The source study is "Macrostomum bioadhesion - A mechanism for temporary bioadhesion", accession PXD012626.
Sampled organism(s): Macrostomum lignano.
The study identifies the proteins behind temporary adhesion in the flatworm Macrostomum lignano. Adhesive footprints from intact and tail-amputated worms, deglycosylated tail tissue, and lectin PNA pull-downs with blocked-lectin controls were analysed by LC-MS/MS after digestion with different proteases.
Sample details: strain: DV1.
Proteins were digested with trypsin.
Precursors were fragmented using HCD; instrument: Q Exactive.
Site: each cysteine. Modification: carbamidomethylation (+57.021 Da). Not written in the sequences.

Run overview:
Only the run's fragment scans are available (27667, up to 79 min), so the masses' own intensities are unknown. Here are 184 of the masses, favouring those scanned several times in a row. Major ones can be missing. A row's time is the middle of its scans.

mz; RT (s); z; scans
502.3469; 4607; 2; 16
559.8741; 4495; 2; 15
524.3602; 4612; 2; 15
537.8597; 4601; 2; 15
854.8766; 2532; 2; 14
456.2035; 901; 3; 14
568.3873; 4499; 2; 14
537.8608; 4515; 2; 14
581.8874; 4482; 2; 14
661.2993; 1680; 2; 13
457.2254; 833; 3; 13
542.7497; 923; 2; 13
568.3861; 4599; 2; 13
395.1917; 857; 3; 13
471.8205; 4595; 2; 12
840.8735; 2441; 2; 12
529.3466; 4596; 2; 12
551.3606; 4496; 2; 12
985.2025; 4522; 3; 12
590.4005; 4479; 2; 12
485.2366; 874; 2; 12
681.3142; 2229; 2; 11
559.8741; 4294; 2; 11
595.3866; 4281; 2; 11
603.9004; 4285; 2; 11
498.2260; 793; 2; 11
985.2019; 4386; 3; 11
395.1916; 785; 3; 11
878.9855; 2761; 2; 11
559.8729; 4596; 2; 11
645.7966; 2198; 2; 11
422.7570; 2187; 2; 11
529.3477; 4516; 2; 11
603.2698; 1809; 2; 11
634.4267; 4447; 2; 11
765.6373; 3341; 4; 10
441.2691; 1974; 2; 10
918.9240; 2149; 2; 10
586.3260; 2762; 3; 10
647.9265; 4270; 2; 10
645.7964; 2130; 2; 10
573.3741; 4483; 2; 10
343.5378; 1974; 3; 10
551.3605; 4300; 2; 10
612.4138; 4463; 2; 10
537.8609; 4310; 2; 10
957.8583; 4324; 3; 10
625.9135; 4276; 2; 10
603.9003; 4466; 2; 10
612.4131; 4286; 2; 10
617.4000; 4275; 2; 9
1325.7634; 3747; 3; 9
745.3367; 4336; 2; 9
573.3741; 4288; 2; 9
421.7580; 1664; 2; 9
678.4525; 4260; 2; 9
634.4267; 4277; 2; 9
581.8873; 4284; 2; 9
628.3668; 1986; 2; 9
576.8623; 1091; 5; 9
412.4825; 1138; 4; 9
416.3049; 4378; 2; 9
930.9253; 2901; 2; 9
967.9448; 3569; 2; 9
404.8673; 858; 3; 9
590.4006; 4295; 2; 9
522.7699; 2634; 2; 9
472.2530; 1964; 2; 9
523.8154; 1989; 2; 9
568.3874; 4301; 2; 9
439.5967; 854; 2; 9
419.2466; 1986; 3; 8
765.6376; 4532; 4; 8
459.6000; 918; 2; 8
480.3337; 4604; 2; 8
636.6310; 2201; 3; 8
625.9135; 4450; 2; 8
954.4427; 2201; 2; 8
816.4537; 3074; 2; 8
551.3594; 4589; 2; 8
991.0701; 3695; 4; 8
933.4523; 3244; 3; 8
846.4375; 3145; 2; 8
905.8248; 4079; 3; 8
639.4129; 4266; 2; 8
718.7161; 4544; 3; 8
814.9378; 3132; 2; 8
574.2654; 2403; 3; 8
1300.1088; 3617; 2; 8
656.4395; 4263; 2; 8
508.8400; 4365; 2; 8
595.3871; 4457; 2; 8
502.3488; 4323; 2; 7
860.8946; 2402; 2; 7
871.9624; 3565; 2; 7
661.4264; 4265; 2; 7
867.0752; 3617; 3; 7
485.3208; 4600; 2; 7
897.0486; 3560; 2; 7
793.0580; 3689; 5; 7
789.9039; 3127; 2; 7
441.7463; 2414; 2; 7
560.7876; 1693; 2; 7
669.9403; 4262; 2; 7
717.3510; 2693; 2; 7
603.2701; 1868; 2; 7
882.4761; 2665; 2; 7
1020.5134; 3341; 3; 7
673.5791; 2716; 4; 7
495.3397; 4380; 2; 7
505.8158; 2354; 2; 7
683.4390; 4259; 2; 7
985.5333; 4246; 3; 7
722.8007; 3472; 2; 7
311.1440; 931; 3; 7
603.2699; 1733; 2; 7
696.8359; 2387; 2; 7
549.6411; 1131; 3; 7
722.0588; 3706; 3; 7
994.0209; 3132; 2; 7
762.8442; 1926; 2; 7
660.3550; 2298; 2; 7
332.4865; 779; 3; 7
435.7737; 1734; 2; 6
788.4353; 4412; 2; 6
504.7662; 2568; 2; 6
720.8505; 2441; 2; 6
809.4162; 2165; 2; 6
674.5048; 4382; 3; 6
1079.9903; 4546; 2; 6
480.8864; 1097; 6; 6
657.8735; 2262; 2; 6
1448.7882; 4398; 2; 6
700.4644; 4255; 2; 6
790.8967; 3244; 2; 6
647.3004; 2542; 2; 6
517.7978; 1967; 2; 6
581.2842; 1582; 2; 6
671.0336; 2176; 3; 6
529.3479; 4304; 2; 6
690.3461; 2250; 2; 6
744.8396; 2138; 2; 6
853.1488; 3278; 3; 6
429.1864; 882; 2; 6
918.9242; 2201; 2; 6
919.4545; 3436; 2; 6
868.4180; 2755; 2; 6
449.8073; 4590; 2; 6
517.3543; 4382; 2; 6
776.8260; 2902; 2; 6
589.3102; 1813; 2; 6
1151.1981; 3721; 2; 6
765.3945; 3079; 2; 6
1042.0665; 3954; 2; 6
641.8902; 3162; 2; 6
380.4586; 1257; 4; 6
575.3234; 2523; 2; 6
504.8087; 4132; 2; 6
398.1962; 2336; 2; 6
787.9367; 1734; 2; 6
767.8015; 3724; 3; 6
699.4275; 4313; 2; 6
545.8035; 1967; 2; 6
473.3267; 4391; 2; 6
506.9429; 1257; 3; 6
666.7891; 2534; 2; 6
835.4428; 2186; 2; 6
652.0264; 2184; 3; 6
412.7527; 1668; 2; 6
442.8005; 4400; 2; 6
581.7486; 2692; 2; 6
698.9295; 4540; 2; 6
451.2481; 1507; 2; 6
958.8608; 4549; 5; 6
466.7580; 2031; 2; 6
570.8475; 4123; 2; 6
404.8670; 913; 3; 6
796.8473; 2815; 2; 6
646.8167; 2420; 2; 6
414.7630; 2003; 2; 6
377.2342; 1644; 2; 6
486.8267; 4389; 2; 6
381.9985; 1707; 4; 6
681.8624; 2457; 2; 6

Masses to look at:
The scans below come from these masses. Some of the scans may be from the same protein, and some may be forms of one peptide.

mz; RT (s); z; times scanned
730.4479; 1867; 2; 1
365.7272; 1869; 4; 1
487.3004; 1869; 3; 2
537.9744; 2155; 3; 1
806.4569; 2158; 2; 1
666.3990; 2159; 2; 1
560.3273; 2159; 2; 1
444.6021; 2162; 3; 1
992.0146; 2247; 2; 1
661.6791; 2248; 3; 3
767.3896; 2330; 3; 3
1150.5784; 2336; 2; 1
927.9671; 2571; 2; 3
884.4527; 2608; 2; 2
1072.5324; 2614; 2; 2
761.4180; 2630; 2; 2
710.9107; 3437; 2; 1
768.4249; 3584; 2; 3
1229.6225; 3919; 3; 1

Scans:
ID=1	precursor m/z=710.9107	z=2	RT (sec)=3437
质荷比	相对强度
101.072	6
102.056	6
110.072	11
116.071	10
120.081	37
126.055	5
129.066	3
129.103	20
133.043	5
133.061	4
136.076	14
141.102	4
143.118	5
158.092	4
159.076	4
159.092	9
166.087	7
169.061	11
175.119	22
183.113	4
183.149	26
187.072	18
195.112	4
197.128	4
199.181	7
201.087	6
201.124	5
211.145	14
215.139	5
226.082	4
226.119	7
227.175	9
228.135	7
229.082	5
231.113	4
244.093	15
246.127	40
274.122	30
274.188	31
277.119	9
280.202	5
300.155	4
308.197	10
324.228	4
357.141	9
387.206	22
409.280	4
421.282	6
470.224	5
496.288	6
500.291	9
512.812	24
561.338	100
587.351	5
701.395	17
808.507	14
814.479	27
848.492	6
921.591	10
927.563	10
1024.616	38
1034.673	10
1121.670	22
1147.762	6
Suggested sequence: EGLPPILNALEVR [very high]
Ion assignments:
- 561.338: y10²⁺
- 1024.616: y9
- 274.188: y2
- 814.479: y7
- 183.149: LP-CO internal
- 512.812: y9²⁺
- 1121.670: y10
- 175.119: y1
- 187.072: b2
- 701.395: y6
- 211.145: LP internal
- 169.061: b2-H2O
- 927.563: y8
- 308.197: LPP internal
- 227.175: IL internal
- 199.181: IL-CO internal
- 228.135: LN internal
- 102.056: a1
- 421.282: LPPI internal
- 587.351: y5
- 195.112: PP internal
- 159.076: a2
- 324.228: PIL internal
- 158.092: y1-NH3
- 300.155: b3

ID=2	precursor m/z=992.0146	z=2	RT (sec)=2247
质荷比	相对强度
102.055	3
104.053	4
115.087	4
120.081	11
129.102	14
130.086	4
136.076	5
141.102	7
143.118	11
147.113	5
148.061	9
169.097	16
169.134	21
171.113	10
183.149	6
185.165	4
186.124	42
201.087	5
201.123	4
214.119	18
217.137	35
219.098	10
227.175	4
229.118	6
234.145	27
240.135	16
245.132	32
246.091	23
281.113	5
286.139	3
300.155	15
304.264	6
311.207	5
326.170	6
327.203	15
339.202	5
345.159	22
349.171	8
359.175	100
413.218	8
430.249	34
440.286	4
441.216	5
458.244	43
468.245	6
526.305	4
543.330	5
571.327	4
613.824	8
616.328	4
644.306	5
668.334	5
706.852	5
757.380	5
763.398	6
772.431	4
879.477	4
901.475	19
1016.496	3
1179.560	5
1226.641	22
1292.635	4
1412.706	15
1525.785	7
Suggested sequence: IMNVIGEPIDERGPIDSK [very high]
Ion assignments:
- 359.175: b3
- 458.244: b4
- 186.124: NV-CO internal
- 217.137: a2
- 430.249: a4
- 245.132: b2
- 234.145: y2
- 246.091: MN internal
- 1226.641: y11
- 345.159: MNV internal
- 901.475: y8
- 214.119: NV internal
- 300.155: IGE internal
- 1412.706: y13
- 327.203: NVI internal
- 129.102: y1-H2O
- 143.118: IG-CO internal
- 171.113: IG internal
- 613.824: y11²⁺
- 349.171: y3
- 1525.785: y14
- 229.118: ID internal
- 763.398: y14²⁺
- 326.170: PID internal
- 147.113: y1
- 668.334: PIDERG internal
- 706.852: y13²⁺
- 543.330: a5
- 441.216: b4-NH3
- 616.328: y6
- 571.327: b5
- 772.431: y7
- 130.086: y1-NH3
- 201.123: ID-CO internal
- 104.053: imm M
- 102.055: imm E
- 1016.496: y9

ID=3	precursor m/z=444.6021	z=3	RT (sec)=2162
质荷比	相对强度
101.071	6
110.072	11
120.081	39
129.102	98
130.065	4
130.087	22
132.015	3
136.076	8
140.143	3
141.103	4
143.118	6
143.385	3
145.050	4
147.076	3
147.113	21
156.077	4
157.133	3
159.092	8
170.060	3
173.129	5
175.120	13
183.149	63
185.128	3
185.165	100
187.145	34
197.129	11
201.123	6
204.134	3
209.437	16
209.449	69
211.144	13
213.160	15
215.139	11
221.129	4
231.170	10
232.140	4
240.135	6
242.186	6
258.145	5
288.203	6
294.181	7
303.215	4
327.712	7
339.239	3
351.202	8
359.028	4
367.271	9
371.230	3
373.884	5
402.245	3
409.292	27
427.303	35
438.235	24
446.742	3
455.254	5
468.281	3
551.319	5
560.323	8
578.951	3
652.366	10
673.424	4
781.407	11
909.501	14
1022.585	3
Suggested sequence: LVPLKETISGFK [very high]
Ion assignments:
- 185.165: a2
- 129.102: y1-H2O
- 120.081: imm F
- 438.235: y4
- 130.087: y1-NH3
- 147.113: y1
- 213.160: b2
- 909.501: y8
- 781.407: y7
- 652.366: y6
- 351.202: y3
- 560.323: y10²⁺
- 294.181: y2
- 240.135: ISG-H2O internal
- 373.884: y10³⁺
- 551.319: y5
- 455.254: y8²⁺
- 258.145: ISG internal
- 446.742: y8-NH3²⁺
- 371.230: LKE internal
- 339.239: PLK internal
- 1022.585: y9
- 468.281: PLKE internal

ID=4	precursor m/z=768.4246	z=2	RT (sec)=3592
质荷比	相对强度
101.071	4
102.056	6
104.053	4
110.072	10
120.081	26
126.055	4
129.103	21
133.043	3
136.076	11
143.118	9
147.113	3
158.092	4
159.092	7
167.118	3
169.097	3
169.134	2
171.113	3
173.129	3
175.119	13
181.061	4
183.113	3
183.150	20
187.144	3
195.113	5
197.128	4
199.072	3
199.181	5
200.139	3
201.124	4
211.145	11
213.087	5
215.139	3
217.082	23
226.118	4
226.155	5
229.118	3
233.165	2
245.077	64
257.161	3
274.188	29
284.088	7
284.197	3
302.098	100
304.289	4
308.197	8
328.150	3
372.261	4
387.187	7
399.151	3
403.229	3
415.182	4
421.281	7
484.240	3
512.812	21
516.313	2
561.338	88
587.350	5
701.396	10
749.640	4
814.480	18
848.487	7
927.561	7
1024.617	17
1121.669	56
Relative to scan 1, this peptide measures about 115.03 Da heavier. Recurring here: that scan's y5, y6, y7, y8, y9, y9²⁺, y10 and y10²⁺. Moved by the same mass: that scan's b2 to 302.098 (b3 here), b3 to 415.182 (b4 here).
Suggested sequence: DEGLPPILNALEVR [very high]
Ion assignments:
- 302.098: b3
- 561.338: y10²⁺
- 245.077: b2
- 1121.669: y10
- 274.188: y2
- 217.082: a2
- 512.812: y9²⁺
- 183.150: LP-CO internal
- 814.480: y7
- 1024.617: y9
- 175.119: y1
- 211.145: LP internal
- 701.396: y6
- 143.118: GL-CO internal
- 308.197: LPP internal
- 421.281: LPPI internal
- 927.561: y8
- 387.187: a4
- 284.088: b3-H2O
- 102.056: imm E
- 195.113: PP internal
- 587.350: y5
- 415.182: b4
- 201.124: EV-CO internal
- 158.092: y1-NH3
- 167.118: PP-CO internal
- 403.229: y3
- 257.161: y2-NH3
- 229.118: EV internal
- 171.113: GL internal
- 516.313: y4

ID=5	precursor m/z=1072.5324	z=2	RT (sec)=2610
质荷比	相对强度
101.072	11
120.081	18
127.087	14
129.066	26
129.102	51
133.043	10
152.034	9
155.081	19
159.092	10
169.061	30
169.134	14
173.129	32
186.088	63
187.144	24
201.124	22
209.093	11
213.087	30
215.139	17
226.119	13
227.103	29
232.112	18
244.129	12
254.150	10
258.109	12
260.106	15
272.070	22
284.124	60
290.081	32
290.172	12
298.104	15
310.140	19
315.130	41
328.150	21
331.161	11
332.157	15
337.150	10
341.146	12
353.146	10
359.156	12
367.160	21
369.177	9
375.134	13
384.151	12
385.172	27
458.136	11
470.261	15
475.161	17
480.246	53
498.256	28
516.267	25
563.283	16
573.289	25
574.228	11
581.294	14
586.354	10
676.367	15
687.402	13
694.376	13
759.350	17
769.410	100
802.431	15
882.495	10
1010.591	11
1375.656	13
Suggested sequence: GQECVDTGSSIKIPVGPETLG [very high]
Ion assignments:
- 769.410: y8
- 186.088: b2
- 284.124: GPE internal
- 480.246: PVGPE internal
- 315.130: b3
- 169.061: b2-NH3
- 498.256: y5-H2O
- 385.172: GPET internal
- 516.267: y5
- 573.289: y6
- 328.150: PET internal
- 310.140: PET-H2O internal
- 475.161: b4
- 298.104: b3-NH3
- 581.294: PVGPET internal
- 375.134: CVD internal
- 1375.656: b13
- 290.172: y3
- 458.136: b4-NH3
- 101.072: imm Q
- 1010.591: y10
- 574.228: b5
- 133.043: imm C(cam)
- 254.150: PVG internal
- 882.495: y9

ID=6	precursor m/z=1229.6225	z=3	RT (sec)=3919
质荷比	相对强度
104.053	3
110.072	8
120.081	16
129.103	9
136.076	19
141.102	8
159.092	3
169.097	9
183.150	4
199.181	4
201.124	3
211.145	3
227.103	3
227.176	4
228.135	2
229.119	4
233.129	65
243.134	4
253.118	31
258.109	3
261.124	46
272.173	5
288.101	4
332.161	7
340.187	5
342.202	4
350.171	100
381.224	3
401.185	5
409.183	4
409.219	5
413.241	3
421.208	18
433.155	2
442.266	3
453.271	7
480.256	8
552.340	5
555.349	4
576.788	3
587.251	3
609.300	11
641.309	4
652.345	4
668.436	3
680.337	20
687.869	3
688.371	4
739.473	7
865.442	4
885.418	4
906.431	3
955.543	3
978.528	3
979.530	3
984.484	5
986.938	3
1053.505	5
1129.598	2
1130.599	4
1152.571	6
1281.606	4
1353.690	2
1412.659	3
Suggested sequence: ASIHAEAPEFVEMSTDQEILETGIKVVDLLAPYA [high]
Ion assignments:
- 350.171: y3
- 233.129: PY-CO internal
- 261.124: PY internal
- 253.118: y2
- 680.337: b7
- 136.076: imm Y
- 421.208: y4
- 120.081: imm F
- 609.300: b6
- 169.097: AP internal
- 110.072: imm H
- 141.102: AP-CO internal
- 480.256: b5
- 332.161: y3-H2O
- 1152.571: b11
- 409.219: b4
- 1053.505: b10
- 199.181: IL-CO internal
- 342.202: DLL internal
- 229.119: VE internal
- 641.309: b12²⁺
- 652.345: a7
- 243.134: EI internal
- 227.176: IL internal
- 1281.606: b12
- 409.183: HAEA internal
- 906.431: b9
- 227.103: PE internal
- 986.938: b18²⁺
- 201.124: SI internal
- 1412.659: b13
- 442.266: KVVD internal
- 104.053: imm M
- 576.788: b11²⁺
- 413.241: DLLA internal
- 381.224: a4
- 258.109: QE internal
- 1129.598: y21-NH3²⁺

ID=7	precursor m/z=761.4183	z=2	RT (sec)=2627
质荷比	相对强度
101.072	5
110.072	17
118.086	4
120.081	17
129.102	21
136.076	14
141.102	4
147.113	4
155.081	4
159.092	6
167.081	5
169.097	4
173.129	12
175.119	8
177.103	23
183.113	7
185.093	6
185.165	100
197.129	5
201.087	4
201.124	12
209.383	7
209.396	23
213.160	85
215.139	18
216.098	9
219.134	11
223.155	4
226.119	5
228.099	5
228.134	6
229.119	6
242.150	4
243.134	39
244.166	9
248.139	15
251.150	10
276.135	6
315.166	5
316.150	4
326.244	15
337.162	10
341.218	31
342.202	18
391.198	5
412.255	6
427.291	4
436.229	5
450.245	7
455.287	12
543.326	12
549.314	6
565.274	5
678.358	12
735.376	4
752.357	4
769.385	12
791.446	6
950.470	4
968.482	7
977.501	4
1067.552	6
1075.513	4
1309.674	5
Suggested sequence: LVLEVAQHLGENTV [very high]
Ion assignments:
- 185.165: a2
- 213.160: b2
- 243.134: LE internal
- 215.139: LE-CO internal
- 342.202: VLE internal
- 110.072: imm H
- 326.244: b3
- 201.124: y2-H2O
- 769.385: y7
- 455.287: b4
- 219.134: y2
- 337.162: AQH internal
- 251.150: HL internal
- 216.098: NT internal
- 968.482: y9
- 450.245: AQHL internal
- 1067.552: y10
- 229.119: EV internal
- 315.166: y3-H2O
- 1309.674: y12
- 101.072: imm Q
- 436.229: VAQH internal
- 427.291: a4
- 118.086: y1
- 316.150: y3-NH3
- 950.470: y9-H2O
- 223.155: HL-CO internal
- 752.357: y7-NH3

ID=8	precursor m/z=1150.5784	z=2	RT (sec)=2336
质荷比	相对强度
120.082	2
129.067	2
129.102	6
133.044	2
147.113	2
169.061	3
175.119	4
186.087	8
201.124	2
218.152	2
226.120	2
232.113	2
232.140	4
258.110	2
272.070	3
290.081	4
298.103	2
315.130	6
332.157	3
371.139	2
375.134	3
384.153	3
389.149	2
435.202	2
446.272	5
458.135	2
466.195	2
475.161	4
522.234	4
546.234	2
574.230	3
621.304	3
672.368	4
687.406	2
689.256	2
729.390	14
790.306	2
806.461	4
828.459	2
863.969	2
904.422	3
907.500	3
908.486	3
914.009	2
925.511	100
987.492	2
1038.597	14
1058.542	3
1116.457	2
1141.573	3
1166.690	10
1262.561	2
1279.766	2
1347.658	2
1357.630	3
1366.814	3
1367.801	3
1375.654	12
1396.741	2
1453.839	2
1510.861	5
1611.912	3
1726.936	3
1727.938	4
Relative to scan 5, this peptide measures about 156.09 Da heavier. Shared peaks include scan 5's b2, b3, b4, b5 and b13. Shifted by that mass: scan 5's y3 to 446.272 (y4 here), y5 to 672.368 (y6 here), y6 to 729.390 (y7 here), y8 to 925.511 (y9 here), y9 to 1038.597 (y10 here).
Suggested sequence: GQECVDTGSSIKIPVGPETLGR [very high]
Ion assignments:
- 925.511: y9
- 729.390: y7
- 1038.597: y10
- 1375.654: b13
- 1166.690: y11
- 186.087: b2
- 315.130: b3
- 446.272: y4
- 1510.861: y15
- 806.461: y16²⁺
- 672.368: y6
- 1727.938: y17+i
- 175.119: y1
- 232.140: y2
- 475.161: b4
- 290.081: EC internal
- 1611.912: y16
- 375.134: CVD internal
- 574.230: b5
- 272.070: EC-H2O internal
- 169.061: b2-NH3
- 1366.814: y13
- 1141.573: precursor-H2O²⁺
- 1726.936: y17
- 907.500: y9-H2O
- 908.486: y9-NH3
- 1453.839: y14
- 133.044: imm C(cam)
- 863.969: y17²⁺
- 1116.457: b11-H2O
- 1347.658: a13
- 1279.766: y12
- 458.135: b4-NH3
- 790.306: b7
- 546.234: a5
- 828.459: y8
- 1262.561: b12
- 258.110: QE internal
- 371.139: ECV-H2O internal
- 389.149: ECV internal
- 689.256: b6
- 201.124: SI internal
- 298.103: b3-NH3

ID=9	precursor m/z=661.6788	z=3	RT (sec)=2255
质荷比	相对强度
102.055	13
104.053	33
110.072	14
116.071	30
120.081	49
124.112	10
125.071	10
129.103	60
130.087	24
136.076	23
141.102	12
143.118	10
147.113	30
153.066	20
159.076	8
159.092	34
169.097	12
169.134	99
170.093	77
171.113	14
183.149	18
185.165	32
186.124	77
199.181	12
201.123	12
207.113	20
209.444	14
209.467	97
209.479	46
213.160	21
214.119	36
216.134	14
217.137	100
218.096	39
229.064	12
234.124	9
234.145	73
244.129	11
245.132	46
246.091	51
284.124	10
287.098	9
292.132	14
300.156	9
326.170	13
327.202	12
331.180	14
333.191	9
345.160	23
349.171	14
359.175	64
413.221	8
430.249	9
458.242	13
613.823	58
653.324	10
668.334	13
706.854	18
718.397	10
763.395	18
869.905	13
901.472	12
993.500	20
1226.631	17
Same neutral mass as scan 2, at another charge and at about the same time. The peaks in common include that scan's y1, y2, y3, y8, y11, y11²⁺, y13²⁺ and y14²⁺.
Suggested sequence: IMNVIGEPIDERGPIDSK [very high]
Ion assignments:
- 217.137: a2
- 234.145: y2
- 359.175: b3
- 129.103: y1-H2O
- 613.823: y11²⁺
- 245.132: b2
- 104.053: imm M
- 147.113: y1
- 130.087: y1-NH3
- 345.160: MNV internal
- 706.854: y13²⁺
- 763.395: y14²⁺
- 1226.631: y11
- 331.180: a3
- 216.134: y2-H2O
- 349.171: y3
- 326.170: PID internal
- 102.055: imm E
- 458.242: b4
- 668.334: PIDERG internal
- 901.472: y8
- 327.202: NVI internal
- 284.124: GEP internal
- 430.249: a4
- 300.156: y6-NH3²⁺

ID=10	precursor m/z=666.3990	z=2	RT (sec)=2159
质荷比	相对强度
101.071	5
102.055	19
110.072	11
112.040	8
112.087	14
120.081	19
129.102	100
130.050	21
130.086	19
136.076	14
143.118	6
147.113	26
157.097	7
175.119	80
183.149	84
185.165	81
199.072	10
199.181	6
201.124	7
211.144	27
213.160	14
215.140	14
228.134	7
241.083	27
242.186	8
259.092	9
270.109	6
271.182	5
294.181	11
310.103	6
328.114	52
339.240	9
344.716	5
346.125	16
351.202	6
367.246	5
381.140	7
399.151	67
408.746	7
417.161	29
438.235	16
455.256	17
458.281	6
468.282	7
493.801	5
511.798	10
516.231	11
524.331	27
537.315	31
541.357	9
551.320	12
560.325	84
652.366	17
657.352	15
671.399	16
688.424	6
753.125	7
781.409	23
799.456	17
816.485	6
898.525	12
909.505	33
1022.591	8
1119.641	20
Same neutral mass as scan 3, at another charge and at about the same time. Shared peaks include that scan's y4, y5, y6, y7, y8, y8²⁺, y9 and y10²⁺.
Suggested sequence: LVPLKETISGFK [very high]
Ion assignments:
- 129.102: y1-H2O
- 560.325: y10²⁺
- 185.165: a2
- 909.505: y8
- 147.113: y1
- 781.409: y7
- 1119.641: y10
- 102.055: imm E
- 120.081: imm F
- 130.086: y1-NH3
- 652.366: y6
- 455.256: y8²⁺
- 438.235: y4
- 213.160: b2
- 551.320: y5
- 294.181: y2
- 511.798: y9²⁺
- 339.240: PLK internal
- 1022.591: y9
- 468.282: PLKE internal
- 351.202: y3

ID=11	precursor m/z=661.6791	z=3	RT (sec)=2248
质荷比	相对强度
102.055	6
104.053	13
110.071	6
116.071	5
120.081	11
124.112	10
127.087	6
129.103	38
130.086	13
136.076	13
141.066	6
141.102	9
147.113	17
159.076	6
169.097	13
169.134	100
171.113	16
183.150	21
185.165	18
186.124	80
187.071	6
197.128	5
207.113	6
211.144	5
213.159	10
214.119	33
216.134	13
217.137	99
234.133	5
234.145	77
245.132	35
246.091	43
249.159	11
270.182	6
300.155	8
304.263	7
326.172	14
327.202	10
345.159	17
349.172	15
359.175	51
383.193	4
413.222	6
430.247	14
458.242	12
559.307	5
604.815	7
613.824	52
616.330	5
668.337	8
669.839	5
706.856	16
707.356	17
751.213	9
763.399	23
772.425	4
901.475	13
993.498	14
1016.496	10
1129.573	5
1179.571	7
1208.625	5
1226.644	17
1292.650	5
Same neutral mass as scan 2, in a different charge state and at about the same time. Shared peaks include that scan's y6, y7, y8, y9, y11, y11²⁺, y13²⁺ and y14²⁺.
Suggested sequence: IMNVIGEPIDERGPIDSK [very high]
Ion assignments:
- 217.137: a2
- 186.124: NV-CO internal
- 234.145: y2
- 613.824: y11²⁺
- 359.175: b3
- 246.091: MN internal
- 129.103: y1-H2O
- 245.132: b2
- 214.119: NV internal
- 763.399: y14²⁺
- 183.150: PI-CO internal
- 185.165: VI-CO internal
- 147.113: y1
- 345.159: MNV internal
- 707.356: y13²⁺+i
- 1226.644: y11
- 706.856: y13²⁺
- 171.113: IG internal
- 349.172: y3
- 430.247: a4
- 326.172: PID internal
- 901.475: y8
- 216.134: y2-H2O
- 104.053: imm M
- 130.086: y1-NH3
- 458.242: b4
- 327.202: NVI internal
- 213.159: VI internal
- 1016.496: y9
- 300.155: y6-NH3²⁺
- 668.337: PIDERG internal
- 604.815: y11-H2O²⁺
- 102.055: imm E
- 187.071: GE internal
- 159.076: GE-CO internal
- 270.182: VIG internal
- 1208.625: y11-H2O
- 559.307: y5
- 211.144: PI internal
- 616.330: y6
- 772.425: y7
- 383.193: GPID internal

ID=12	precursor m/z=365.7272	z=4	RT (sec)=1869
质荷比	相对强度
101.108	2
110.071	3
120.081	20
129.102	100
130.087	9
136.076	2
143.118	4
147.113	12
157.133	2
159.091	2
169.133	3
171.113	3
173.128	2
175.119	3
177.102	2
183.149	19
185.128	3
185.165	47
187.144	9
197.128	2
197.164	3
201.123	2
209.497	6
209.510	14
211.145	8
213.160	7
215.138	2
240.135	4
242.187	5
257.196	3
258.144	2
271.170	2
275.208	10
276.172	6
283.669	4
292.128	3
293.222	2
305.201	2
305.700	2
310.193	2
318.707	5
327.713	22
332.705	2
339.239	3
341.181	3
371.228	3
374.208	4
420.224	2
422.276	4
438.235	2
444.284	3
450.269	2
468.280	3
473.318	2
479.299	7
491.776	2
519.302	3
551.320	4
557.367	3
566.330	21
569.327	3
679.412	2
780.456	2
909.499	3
Compared with scan 3, this peptide measures about 128.10 Da heavier. Shared peaks include scan 3's b2 and y1. Moved by the same mass: that scan's y2 to 422.276 (y3 here), y3 to 479.299 (y4 here), y4 to 566.330 (y5 here), y5 to 679.412 (y6 here), y6 to 780.456 (y7 here).
Suggested sequence: LVPLKETISGFKK [very high]
Ion assignments:
- 129.102: y1-H2O
- 185.165: a2
- 566.330: y5
- 120.081: imm F
- 147.113: y1
- 275.208: y2
- 130.087: y1-NH3
- 213.160: b2
- 479.299: y4
- 283.669: y5²⁺
- 240.135: ISG-H2O internal
- 422.276: y3
- 339.239: PLK internal
- 468.280: PLKE internal
- 519.302: y9²⁺
- 909.499: y8
- 257.196: y2-H2O
- 569.327: PLKET internal
- 371.228: LKE internal
- 292.128: SGF internal
- 780.456: y7
- 258.144: ISG internal
- 679.412: y6
- 101.108: imm K
- 420.224: SGFK internal

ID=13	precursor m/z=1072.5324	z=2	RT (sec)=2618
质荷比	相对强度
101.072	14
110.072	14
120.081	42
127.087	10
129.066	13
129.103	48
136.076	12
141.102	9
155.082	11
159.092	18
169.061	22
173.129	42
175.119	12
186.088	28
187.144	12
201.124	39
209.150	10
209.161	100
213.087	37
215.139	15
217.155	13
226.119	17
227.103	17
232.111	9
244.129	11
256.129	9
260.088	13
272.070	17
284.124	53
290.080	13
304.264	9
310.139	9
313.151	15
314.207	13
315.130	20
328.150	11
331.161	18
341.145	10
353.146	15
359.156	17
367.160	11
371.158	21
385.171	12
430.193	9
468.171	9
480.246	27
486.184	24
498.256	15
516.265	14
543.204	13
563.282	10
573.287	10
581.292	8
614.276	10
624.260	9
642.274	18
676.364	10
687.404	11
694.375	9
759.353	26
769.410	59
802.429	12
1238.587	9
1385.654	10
The same precursor as scan 5 and at about the same time. Recurring here: scan 5's b2, b3, y5, y6 and y8.
Suggested sequence: GQECVDTGSSIKIPVGPETLG [moderate]
Ion assignments:
- 769.410: y8
- 186.088: b2
- 169.061: b2-NH3
- 315.130: b3
- 498.256: y5-H2O
- 101.072: imm Q
- 516.265: y5
- 573.287: y6

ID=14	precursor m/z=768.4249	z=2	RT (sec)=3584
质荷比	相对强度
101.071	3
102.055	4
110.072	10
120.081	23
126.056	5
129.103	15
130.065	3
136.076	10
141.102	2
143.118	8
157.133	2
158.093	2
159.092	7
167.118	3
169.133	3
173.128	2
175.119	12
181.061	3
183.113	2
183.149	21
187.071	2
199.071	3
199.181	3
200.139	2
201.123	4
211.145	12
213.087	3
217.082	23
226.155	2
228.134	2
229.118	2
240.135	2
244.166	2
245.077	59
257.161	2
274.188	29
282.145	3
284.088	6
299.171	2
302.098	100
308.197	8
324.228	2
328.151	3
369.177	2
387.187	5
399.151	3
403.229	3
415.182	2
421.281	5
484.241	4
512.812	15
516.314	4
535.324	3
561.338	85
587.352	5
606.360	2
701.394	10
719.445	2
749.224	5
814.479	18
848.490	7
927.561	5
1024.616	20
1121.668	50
The same precursor as scan 4 and at about the same time. Recurring here: scan 4's y5, y6, y7, y8, y9, y9²⁺, y10 and y10²⁺.
Suggested sequence: DEGLPPILNALEVR [very high]
Ion assignments:
- 302.098: b3
- 561.338: y10²⁺
- 245.077: b2
- 1121.668: y10
- 274.188: y2
- 217.082: a2
- 183.149: LP-CO internal
- 1024.616: y9
- 814.479: y7
- 512.812: y9²⁺
- 175.119: y1
- 211.145: LP internal
- 701.394: y6
- 308.197: LPP internal
- 284.088: b3-H2O
- 421.281: LPPI internal
- 387.187: a4
- 587.352: y5
- 927.561: y8
- 516.314: y4
- 102.055: imm E
- 201.123: EV-CO internal
- 403.229: y3
- 535.324: PPILN internal
- 324.228: PIL internal
- 229.118: EV internal
- 187.071: EG internal
- 228.134: LN internal
- 415.182: b4
- 200.139: LN-CO internal
- 158.093: y1-NH3
- 299.171: LNA internal
- 257.161: y2-NH3
- 606.360: PPILNA internal

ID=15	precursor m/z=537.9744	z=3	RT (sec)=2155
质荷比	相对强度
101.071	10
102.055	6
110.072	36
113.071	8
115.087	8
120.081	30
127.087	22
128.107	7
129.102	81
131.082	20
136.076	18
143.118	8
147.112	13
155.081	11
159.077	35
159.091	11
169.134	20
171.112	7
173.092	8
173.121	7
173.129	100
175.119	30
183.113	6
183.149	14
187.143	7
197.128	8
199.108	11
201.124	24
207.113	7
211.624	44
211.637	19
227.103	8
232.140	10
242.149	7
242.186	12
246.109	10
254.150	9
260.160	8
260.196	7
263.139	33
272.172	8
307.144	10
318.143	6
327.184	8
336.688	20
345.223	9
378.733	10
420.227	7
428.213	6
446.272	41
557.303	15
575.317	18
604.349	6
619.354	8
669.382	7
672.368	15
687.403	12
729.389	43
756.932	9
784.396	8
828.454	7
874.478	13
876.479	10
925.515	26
Relative to scan 8, this peptide measures about 688.24 Da lighter. Recurring here: that scan's y1, y2, y4, y6, y7, y8 and y9. Shifted by that mass: scan 8's b13 to 687.403 (b7 here).
Suggested sequence: TGSSIKIPVGPETLGR [very high]
Ion assignments:
- 729.389: y7
- 446.272: y4
- 159.077: b2
- 175.119: y1
- 925.515: y9
- 336.688: y6²⁺
- 131.082: a2
- 575.317: y5
- 672.368: y6
- 687.403: b7
- 232.140: y2
- 246.109: b3
- 345.223: y3
- 254.150: PVG internal
- 828.454: y8
- 428.213: b5-H2O
- 102.055: imm E

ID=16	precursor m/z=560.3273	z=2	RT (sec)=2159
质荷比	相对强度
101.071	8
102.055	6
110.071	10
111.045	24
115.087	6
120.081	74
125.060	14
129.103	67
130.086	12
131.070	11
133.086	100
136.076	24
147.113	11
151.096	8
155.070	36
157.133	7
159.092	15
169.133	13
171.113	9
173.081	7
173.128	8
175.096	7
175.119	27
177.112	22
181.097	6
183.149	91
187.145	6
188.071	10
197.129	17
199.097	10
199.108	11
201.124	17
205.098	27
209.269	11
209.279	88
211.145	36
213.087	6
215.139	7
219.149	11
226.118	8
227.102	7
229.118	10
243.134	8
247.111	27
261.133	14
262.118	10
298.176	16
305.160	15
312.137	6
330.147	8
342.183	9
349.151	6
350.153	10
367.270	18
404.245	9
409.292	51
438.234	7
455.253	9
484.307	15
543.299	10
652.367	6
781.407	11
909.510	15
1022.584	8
Against scan 10, the neutral mass is about 212.14 Da lighter. The peaks in common include scan 10's y1, y4, y6, y7, y8, y8²⁺ and y9.
Suggested sequence: PLKETISGFK [moderate]
Ion assignments:
- 183.149: a2
- 120.081: imm F
- 129.103: y1-H2O
- 211.145: b2
- 909.510: y8
- 130.086: y1-NH3
- 147.113: y1
- 781.407: y7
- 455.253: y8²⁺
- 1022.584: y9
- 438.234: y4
- 652.367: y6
- 102.055: imm E

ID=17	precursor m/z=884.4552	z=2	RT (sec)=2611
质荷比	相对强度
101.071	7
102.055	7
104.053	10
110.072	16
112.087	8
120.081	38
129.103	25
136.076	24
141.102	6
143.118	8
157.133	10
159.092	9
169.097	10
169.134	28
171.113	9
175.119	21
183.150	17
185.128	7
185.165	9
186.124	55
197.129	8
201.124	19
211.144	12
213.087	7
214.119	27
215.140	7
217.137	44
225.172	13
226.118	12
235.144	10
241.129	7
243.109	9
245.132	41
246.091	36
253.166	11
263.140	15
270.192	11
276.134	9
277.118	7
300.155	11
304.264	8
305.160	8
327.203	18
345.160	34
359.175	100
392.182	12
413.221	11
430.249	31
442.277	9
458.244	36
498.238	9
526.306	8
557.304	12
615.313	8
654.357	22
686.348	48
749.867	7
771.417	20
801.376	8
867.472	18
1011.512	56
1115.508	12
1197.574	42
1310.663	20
Compared with scan 9, this peptide measures about 215.12 Da lighter. The peaks in common include that scan's b2, b3 and b4. Shifted by that mass: that scan's y8 to 686.348 (y6 here), y11 to 1011.512 (y9 here).
Suggested sequence: IMNVIGEPIDERGPID [very high]
Ion assignments:
- 359.175: b3
- 1011.512: y9
- 686.348: y6
- 217.137: a2
- 1197.574: y11
- 245.132: b2
- 458.244: b4
- 345.160: MNV internal
- 430.249: a4
- 1310.663: y12
- 327.203: NVI internal
- 557.304: y5
- 300.155: IGE internal
- 104.053: imm M
- 801.376: y7
- 112.087: imm R-NH3
- 102.055: imm E

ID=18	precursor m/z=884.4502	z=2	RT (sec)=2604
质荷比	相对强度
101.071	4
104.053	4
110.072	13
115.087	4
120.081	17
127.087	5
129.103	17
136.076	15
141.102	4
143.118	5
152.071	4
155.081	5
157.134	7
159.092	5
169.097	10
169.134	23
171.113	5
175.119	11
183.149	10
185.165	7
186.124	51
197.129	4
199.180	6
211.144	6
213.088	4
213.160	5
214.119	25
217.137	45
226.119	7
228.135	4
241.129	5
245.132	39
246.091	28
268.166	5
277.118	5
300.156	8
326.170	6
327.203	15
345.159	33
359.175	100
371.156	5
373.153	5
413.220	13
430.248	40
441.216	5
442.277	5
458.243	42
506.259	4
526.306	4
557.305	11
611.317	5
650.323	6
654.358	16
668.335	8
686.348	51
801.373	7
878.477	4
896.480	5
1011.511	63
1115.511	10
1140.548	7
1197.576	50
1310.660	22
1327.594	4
The same precursor as scan 17 and at about the same time. The peaks in common include that scan's b3, b4, y5, y6, y7, y9, y11 and y12.
Suggested sequence: IMNVIGEPIDERGPID [very high]
Ion assignments:
- 359.175: b3
- 1011.511: y9
- 686.348: y6
- 186.124: NV-CO internal
- 1197.576: y11
- 217.137: a2
- 458.243: b4
- 430.248: a4
- 245.132: b2
- 345.159: MNV internal
- 246.091: MN internal
- 214.119: NV internal
- 1310.660: y12
- 327.203: NVI internal
- 557.305: y5
- 183.149: PI-CO internal
- 668.335: y6-H2O
- 300.156: IGE internal
- 185.165: VI-CO internal
- 1140.548: y10
- 801.373: y7
- 211.144: PI internal
- 326.170: y3-H2O
- 127.087: GP-CO internal
- 611.317: b6-NH3
- 441.216: b4-NH3
- 171.113: IG internal
- 143.118: IG-CO internal
- 213.160: VI internal
- 155.081: GP internal
- 268.166: GPI internal
- 104.053: imm M
- 506.259: y9²⁺

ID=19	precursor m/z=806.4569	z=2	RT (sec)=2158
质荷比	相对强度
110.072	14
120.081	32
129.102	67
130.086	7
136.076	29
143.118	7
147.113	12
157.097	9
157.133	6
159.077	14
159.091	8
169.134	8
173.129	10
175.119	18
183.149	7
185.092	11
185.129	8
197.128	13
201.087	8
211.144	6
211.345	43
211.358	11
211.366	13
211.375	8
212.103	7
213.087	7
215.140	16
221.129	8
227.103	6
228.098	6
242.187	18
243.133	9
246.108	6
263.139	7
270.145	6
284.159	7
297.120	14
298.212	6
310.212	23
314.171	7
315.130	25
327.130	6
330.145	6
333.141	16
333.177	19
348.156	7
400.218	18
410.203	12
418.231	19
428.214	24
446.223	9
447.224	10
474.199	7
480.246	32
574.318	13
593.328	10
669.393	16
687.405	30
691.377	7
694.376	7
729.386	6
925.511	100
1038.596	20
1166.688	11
The same neutral mass as scan 15, in a different charge state and at about the same time. Recurring here: scan 15's b2, b3, b7, y1, y7 and y9.
Suggested sequence: TGSSIKIPVGPETLGR [very high]
Ion assignments:
- 925.511: y9
- 480.246: PVGPE internal
- 687.405: b7
- 315.130: b4-H2O
- 428.214: b5-H2O
- 310.212: IPV internal
- 1038.596: y10
- 418.231: a5
- 175.119: y1
- 333.141: b4
- 669.393: b7-H2O
- 159.077: b2
- 574.318: b6
- 1166.688: y11
- 446.223: b5
- 228.098: b3-H2O
- 729.386: y7
- 246.108: b3

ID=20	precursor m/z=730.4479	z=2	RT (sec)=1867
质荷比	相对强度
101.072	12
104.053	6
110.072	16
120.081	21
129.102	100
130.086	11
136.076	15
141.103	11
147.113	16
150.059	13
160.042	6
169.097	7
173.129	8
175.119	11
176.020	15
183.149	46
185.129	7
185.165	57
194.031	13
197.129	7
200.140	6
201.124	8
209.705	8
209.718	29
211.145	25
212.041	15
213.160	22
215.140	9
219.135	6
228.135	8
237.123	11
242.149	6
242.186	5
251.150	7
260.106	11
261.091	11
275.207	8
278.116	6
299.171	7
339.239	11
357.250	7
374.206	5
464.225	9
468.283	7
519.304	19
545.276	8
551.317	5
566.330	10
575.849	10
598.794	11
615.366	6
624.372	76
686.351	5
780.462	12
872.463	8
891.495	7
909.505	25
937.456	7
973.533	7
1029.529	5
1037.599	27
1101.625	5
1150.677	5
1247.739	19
Same neutral mass as scan 12, at another charge and at about the same time. Shared peaks include that scan's b2, y1, y2, y5, y7, y8 and y9²⁺.
Suggested sequence: LVPLKETISGFKK [very high]
Ion assignments:
- 129.102: y1-H2O
- 624.372: y11²⁺
- 185.165: a2
- 1037.599: y9
- 909.505: y8
- 213.160: b2
- 120.081: imm F
- 1247.739: y11
- 519.304: y9²⁺
- 147.113: y1
- 780.462: y7
- 130.086: y1-NH3
- 339.239: PLK internal
- 575.849: y10²⁺
- 566.330: y5
- 275.207: y2
- 891.495: y8-H2O
- 468.283: PLKE internal
- 615.366: y11-H2O²⁺
- 1150.677: y10

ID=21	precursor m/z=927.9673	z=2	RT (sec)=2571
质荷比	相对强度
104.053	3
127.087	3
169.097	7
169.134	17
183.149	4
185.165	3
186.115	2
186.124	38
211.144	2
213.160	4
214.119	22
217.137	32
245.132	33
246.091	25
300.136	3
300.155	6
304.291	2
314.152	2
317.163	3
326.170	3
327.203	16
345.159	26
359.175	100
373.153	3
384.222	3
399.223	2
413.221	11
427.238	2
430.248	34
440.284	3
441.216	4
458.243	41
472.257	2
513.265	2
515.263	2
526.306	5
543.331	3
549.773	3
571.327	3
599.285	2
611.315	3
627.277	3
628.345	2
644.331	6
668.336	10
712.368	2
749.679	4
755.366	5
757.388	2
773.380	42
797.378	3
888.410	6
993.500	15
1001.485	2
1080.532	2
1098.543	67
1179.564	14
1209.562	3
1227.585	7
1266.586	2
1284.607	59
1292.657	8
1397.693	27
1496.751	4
Against scan 17, this peptide measures about 87.02 Da heavier. Shared peaks include scan 17's b2, b3 and b4. Shifted by that mass: that scan's y5 to 644.331 (y6 here), y6 to 773.380 (y7 here), y7 to 888.410 (y8 here), y9 to 1098.543 (y10 here), y11 to 1284.607 (y12 here).
Suggested sequence: IMNVIGEPIDERGPIDS [very high]
Ion assignments:
- 359.175: b3
- 1098.543: y10
- 1284.607: y12
- 773.380: y7
- 458.243: b4
- 186.124: NV-CO internal
- 430.248: a4
- 245.132: b2
- 217.137: a2
- 1397.693: y13
- 345.159: MNV internal
- 246.091: MN internal
- 214.119: NV internal
- 327.203: NVI internal
- 668.336: PIDERG internal
- 1227.585: y11
- 300.155: IGE internal
- 888.410: y8
- 644.331: y6
- 755.366: y7-H2O
- 441.216: b4-NH3
- 183.149: PI-CO internal
- 213.160: VI internal
- 1496.751: y14
- 543.331: a5
- 104.053: imm M
- 185.165: VI-CO internal
- 611.315: PIDER internal
- 571.327: b5
- 384.222: NVIG internal
- 549.773: y10²⁺
- 326.170: PID internal
- 1266.586: y12-H2O
- 1080.532: y10-H2O
- 757.388: b7
- 399.223: VIGE internal
- 628.345: b6
- 1001.485: y9
- 211.144: PI internal

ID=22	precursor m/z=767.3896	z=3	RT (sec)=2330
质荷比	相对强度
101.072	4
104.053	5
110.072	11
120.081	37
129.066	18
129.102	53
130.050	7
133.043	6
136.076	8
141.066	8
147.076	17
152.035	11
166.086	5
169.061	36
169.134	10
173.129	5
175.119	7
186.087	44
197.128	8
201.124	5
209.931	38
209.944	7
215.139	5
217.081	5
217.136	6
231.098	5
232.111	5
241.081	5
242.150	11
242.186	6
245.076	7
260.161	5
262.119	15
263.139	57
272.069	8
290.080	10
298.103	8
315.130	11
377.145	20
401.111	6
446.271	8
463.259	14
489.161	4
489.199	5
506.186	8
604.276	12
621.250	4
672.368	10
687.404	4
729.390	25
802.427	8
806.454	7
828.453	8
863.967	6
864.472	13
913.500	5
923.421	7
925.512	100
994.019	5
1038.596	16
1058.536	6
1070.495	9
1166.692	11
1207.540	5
The same neutral mass as scan 8, in a different charge state and at about the same time. Shared peaks include that scan's y6, y7, y8, y9, y10, y11, y16²⁺ and y17²⁺.
Suggested sequence: GQECVDTGSSIKIPVGPETLGR [very high]
Ion assignments:
- 925.512: y9
- 186.087: b2
- 169.061: b2-NH3
- 729.390: y7
- 1038.596: y10
- 463.259: y9²⁺
- 315.130: b3
- 1166.692: y11
- 672.368: y6
- 446.271: y4
- 828.453: y8
- 298.103: b3-NH3
- 175.119: y1
- 806.454: y16²⁺
- 863.967: y17²⁺
- 133.043: imm C(cam)
- 913.500: y18²⁺
- 101.072: imm Q

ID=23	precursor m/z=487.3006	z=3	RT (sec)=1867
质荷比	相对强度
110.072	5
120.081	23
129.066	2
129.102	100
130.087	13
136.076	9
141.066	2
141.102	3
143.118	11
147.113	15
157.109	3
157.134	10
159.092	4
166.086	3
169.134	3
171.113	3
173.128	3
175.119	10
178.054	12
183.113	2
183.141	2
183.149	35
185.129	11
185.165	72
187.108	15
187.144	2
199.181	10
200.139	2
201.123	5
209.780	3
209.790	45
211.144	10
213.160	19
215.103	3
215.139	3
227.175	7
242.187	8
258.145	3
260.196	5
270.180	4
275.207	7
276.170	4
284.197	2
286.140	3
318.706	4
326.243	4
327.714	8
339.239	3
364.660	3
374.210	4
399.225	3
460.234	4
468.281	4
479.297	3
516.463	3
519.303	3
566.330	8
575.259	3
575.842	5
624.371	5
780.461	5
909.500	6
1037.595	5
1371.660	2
Same neutral mass as scan 12, in a different charge state and at about the same time. Recurring here: that scan's b2, y1, y2, y4, y5, y7, y8 and y9²⁺.
Suggested sequence: LVPLKETISGFKK [very high]
Ion assignments:
- 129.102: y1-H2O
- 185.165: a2
- 120.081: imm F
- 213.160: b2
- 147.113: y1
- 130.087: y1-NH3
- 566.330: y5
- 275.207: y2
- 909.500: y8
- 624.371: y11²⁺
- 575.842: y10²⁺
- 1037.595: y9
- 780.461: y7
- 468.281: PLKE internal
- 479.297: y4
- 339.239: PLK internal
- 258.145: ISG internal
- 519.303: y9²⁺

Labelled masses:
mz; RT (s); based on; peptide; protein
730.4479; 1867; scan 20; LVPLKETISGFKK; a variant or close relative of Uncharacterized protein (A0A267ERG1)
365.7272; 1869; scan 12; LVPLKETISGFKK; a variant or close relative of Uncharacterized protein (A0A267ERG1)
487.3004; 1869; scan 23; LVPLKETISGFKK; a variant or close relative of Uncharacterized protein (A0A267ERG1)
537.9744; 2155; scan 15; TGSSIKIPVGPETLGR; Uncharacterized protein (A0A267ERG1)
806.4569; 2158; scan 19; TGSSIKIPVGPETLGR; Uncharacterized protein (A0A267ERG1)
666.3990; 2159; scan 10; LVPLKETISGFK; a variant or close relative of Uncharacterized protein (A0A267ERG1)
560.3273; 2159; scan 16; PLKETISGFK (uncertain); a variant or close relative of Uncharacterized protein (A0A267ERG1), if the peptide is right
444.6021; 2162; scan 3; LVPLKETISGFK; a variant or close relative of Uncharacterized protein (A0A267ERG1)
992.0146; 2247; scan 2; IMNVIGEPIDERGPIDSK; Uncharacterized protein (A0A267ERG1)
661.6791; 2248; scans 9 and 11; IMNVIGEPIDERGPIDSK; Uncharacterized protein (A0A267ERG1)
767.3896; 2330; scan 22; GQECVDTGSSIKIPVGPETLGR; Uncharacterized protein (A0A267ERG1)
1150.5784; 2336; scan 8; GQECVDTGSSIKIPVGPETLGR; Uncharacterized protein (A0A267ERG1)
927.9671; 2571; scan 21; IMNVIGEPIDERGPIDS; Uncharacterized protein (A0A267ERG1)
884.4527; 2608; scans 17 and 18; IMNVIGEPIDERGPID; Uncharacterized protein (A0A267ERG1)
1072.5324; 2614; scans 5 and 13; GQECVDTGSSIKIPVGPETLG; Uncharacterized protein (A0A267ERG1)
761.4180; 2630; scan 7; LVLEVAQHLGENTV; Uncharacterized protein (A0A267ERG1)
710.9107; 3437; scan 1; EGLPPILNALEVR; Uncharacterized protein (A0A267ERG1)
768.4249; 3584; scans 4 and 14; DEGLPPILNALEVR; Uncharacterized protein (A0A267ERG1)
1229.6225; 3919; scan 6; ASIHAEAPEFVEMSTDQEILETGIKVVDLLAPYA; Uncharacterized protein (A0A267ERG1)

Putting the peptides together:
- Scans 1, 2, 3, 4, 5, 6, 7, 8, 9, 10, 11, 12, 14, 15, 17, 18, 19, 20, 21, 22 and 23: 12 peptides of Uncharacterized protein (BOX15_Mlig005713g3, A0A267ERG1) or of its close relatives. Scans 13 and 16 may belong here too.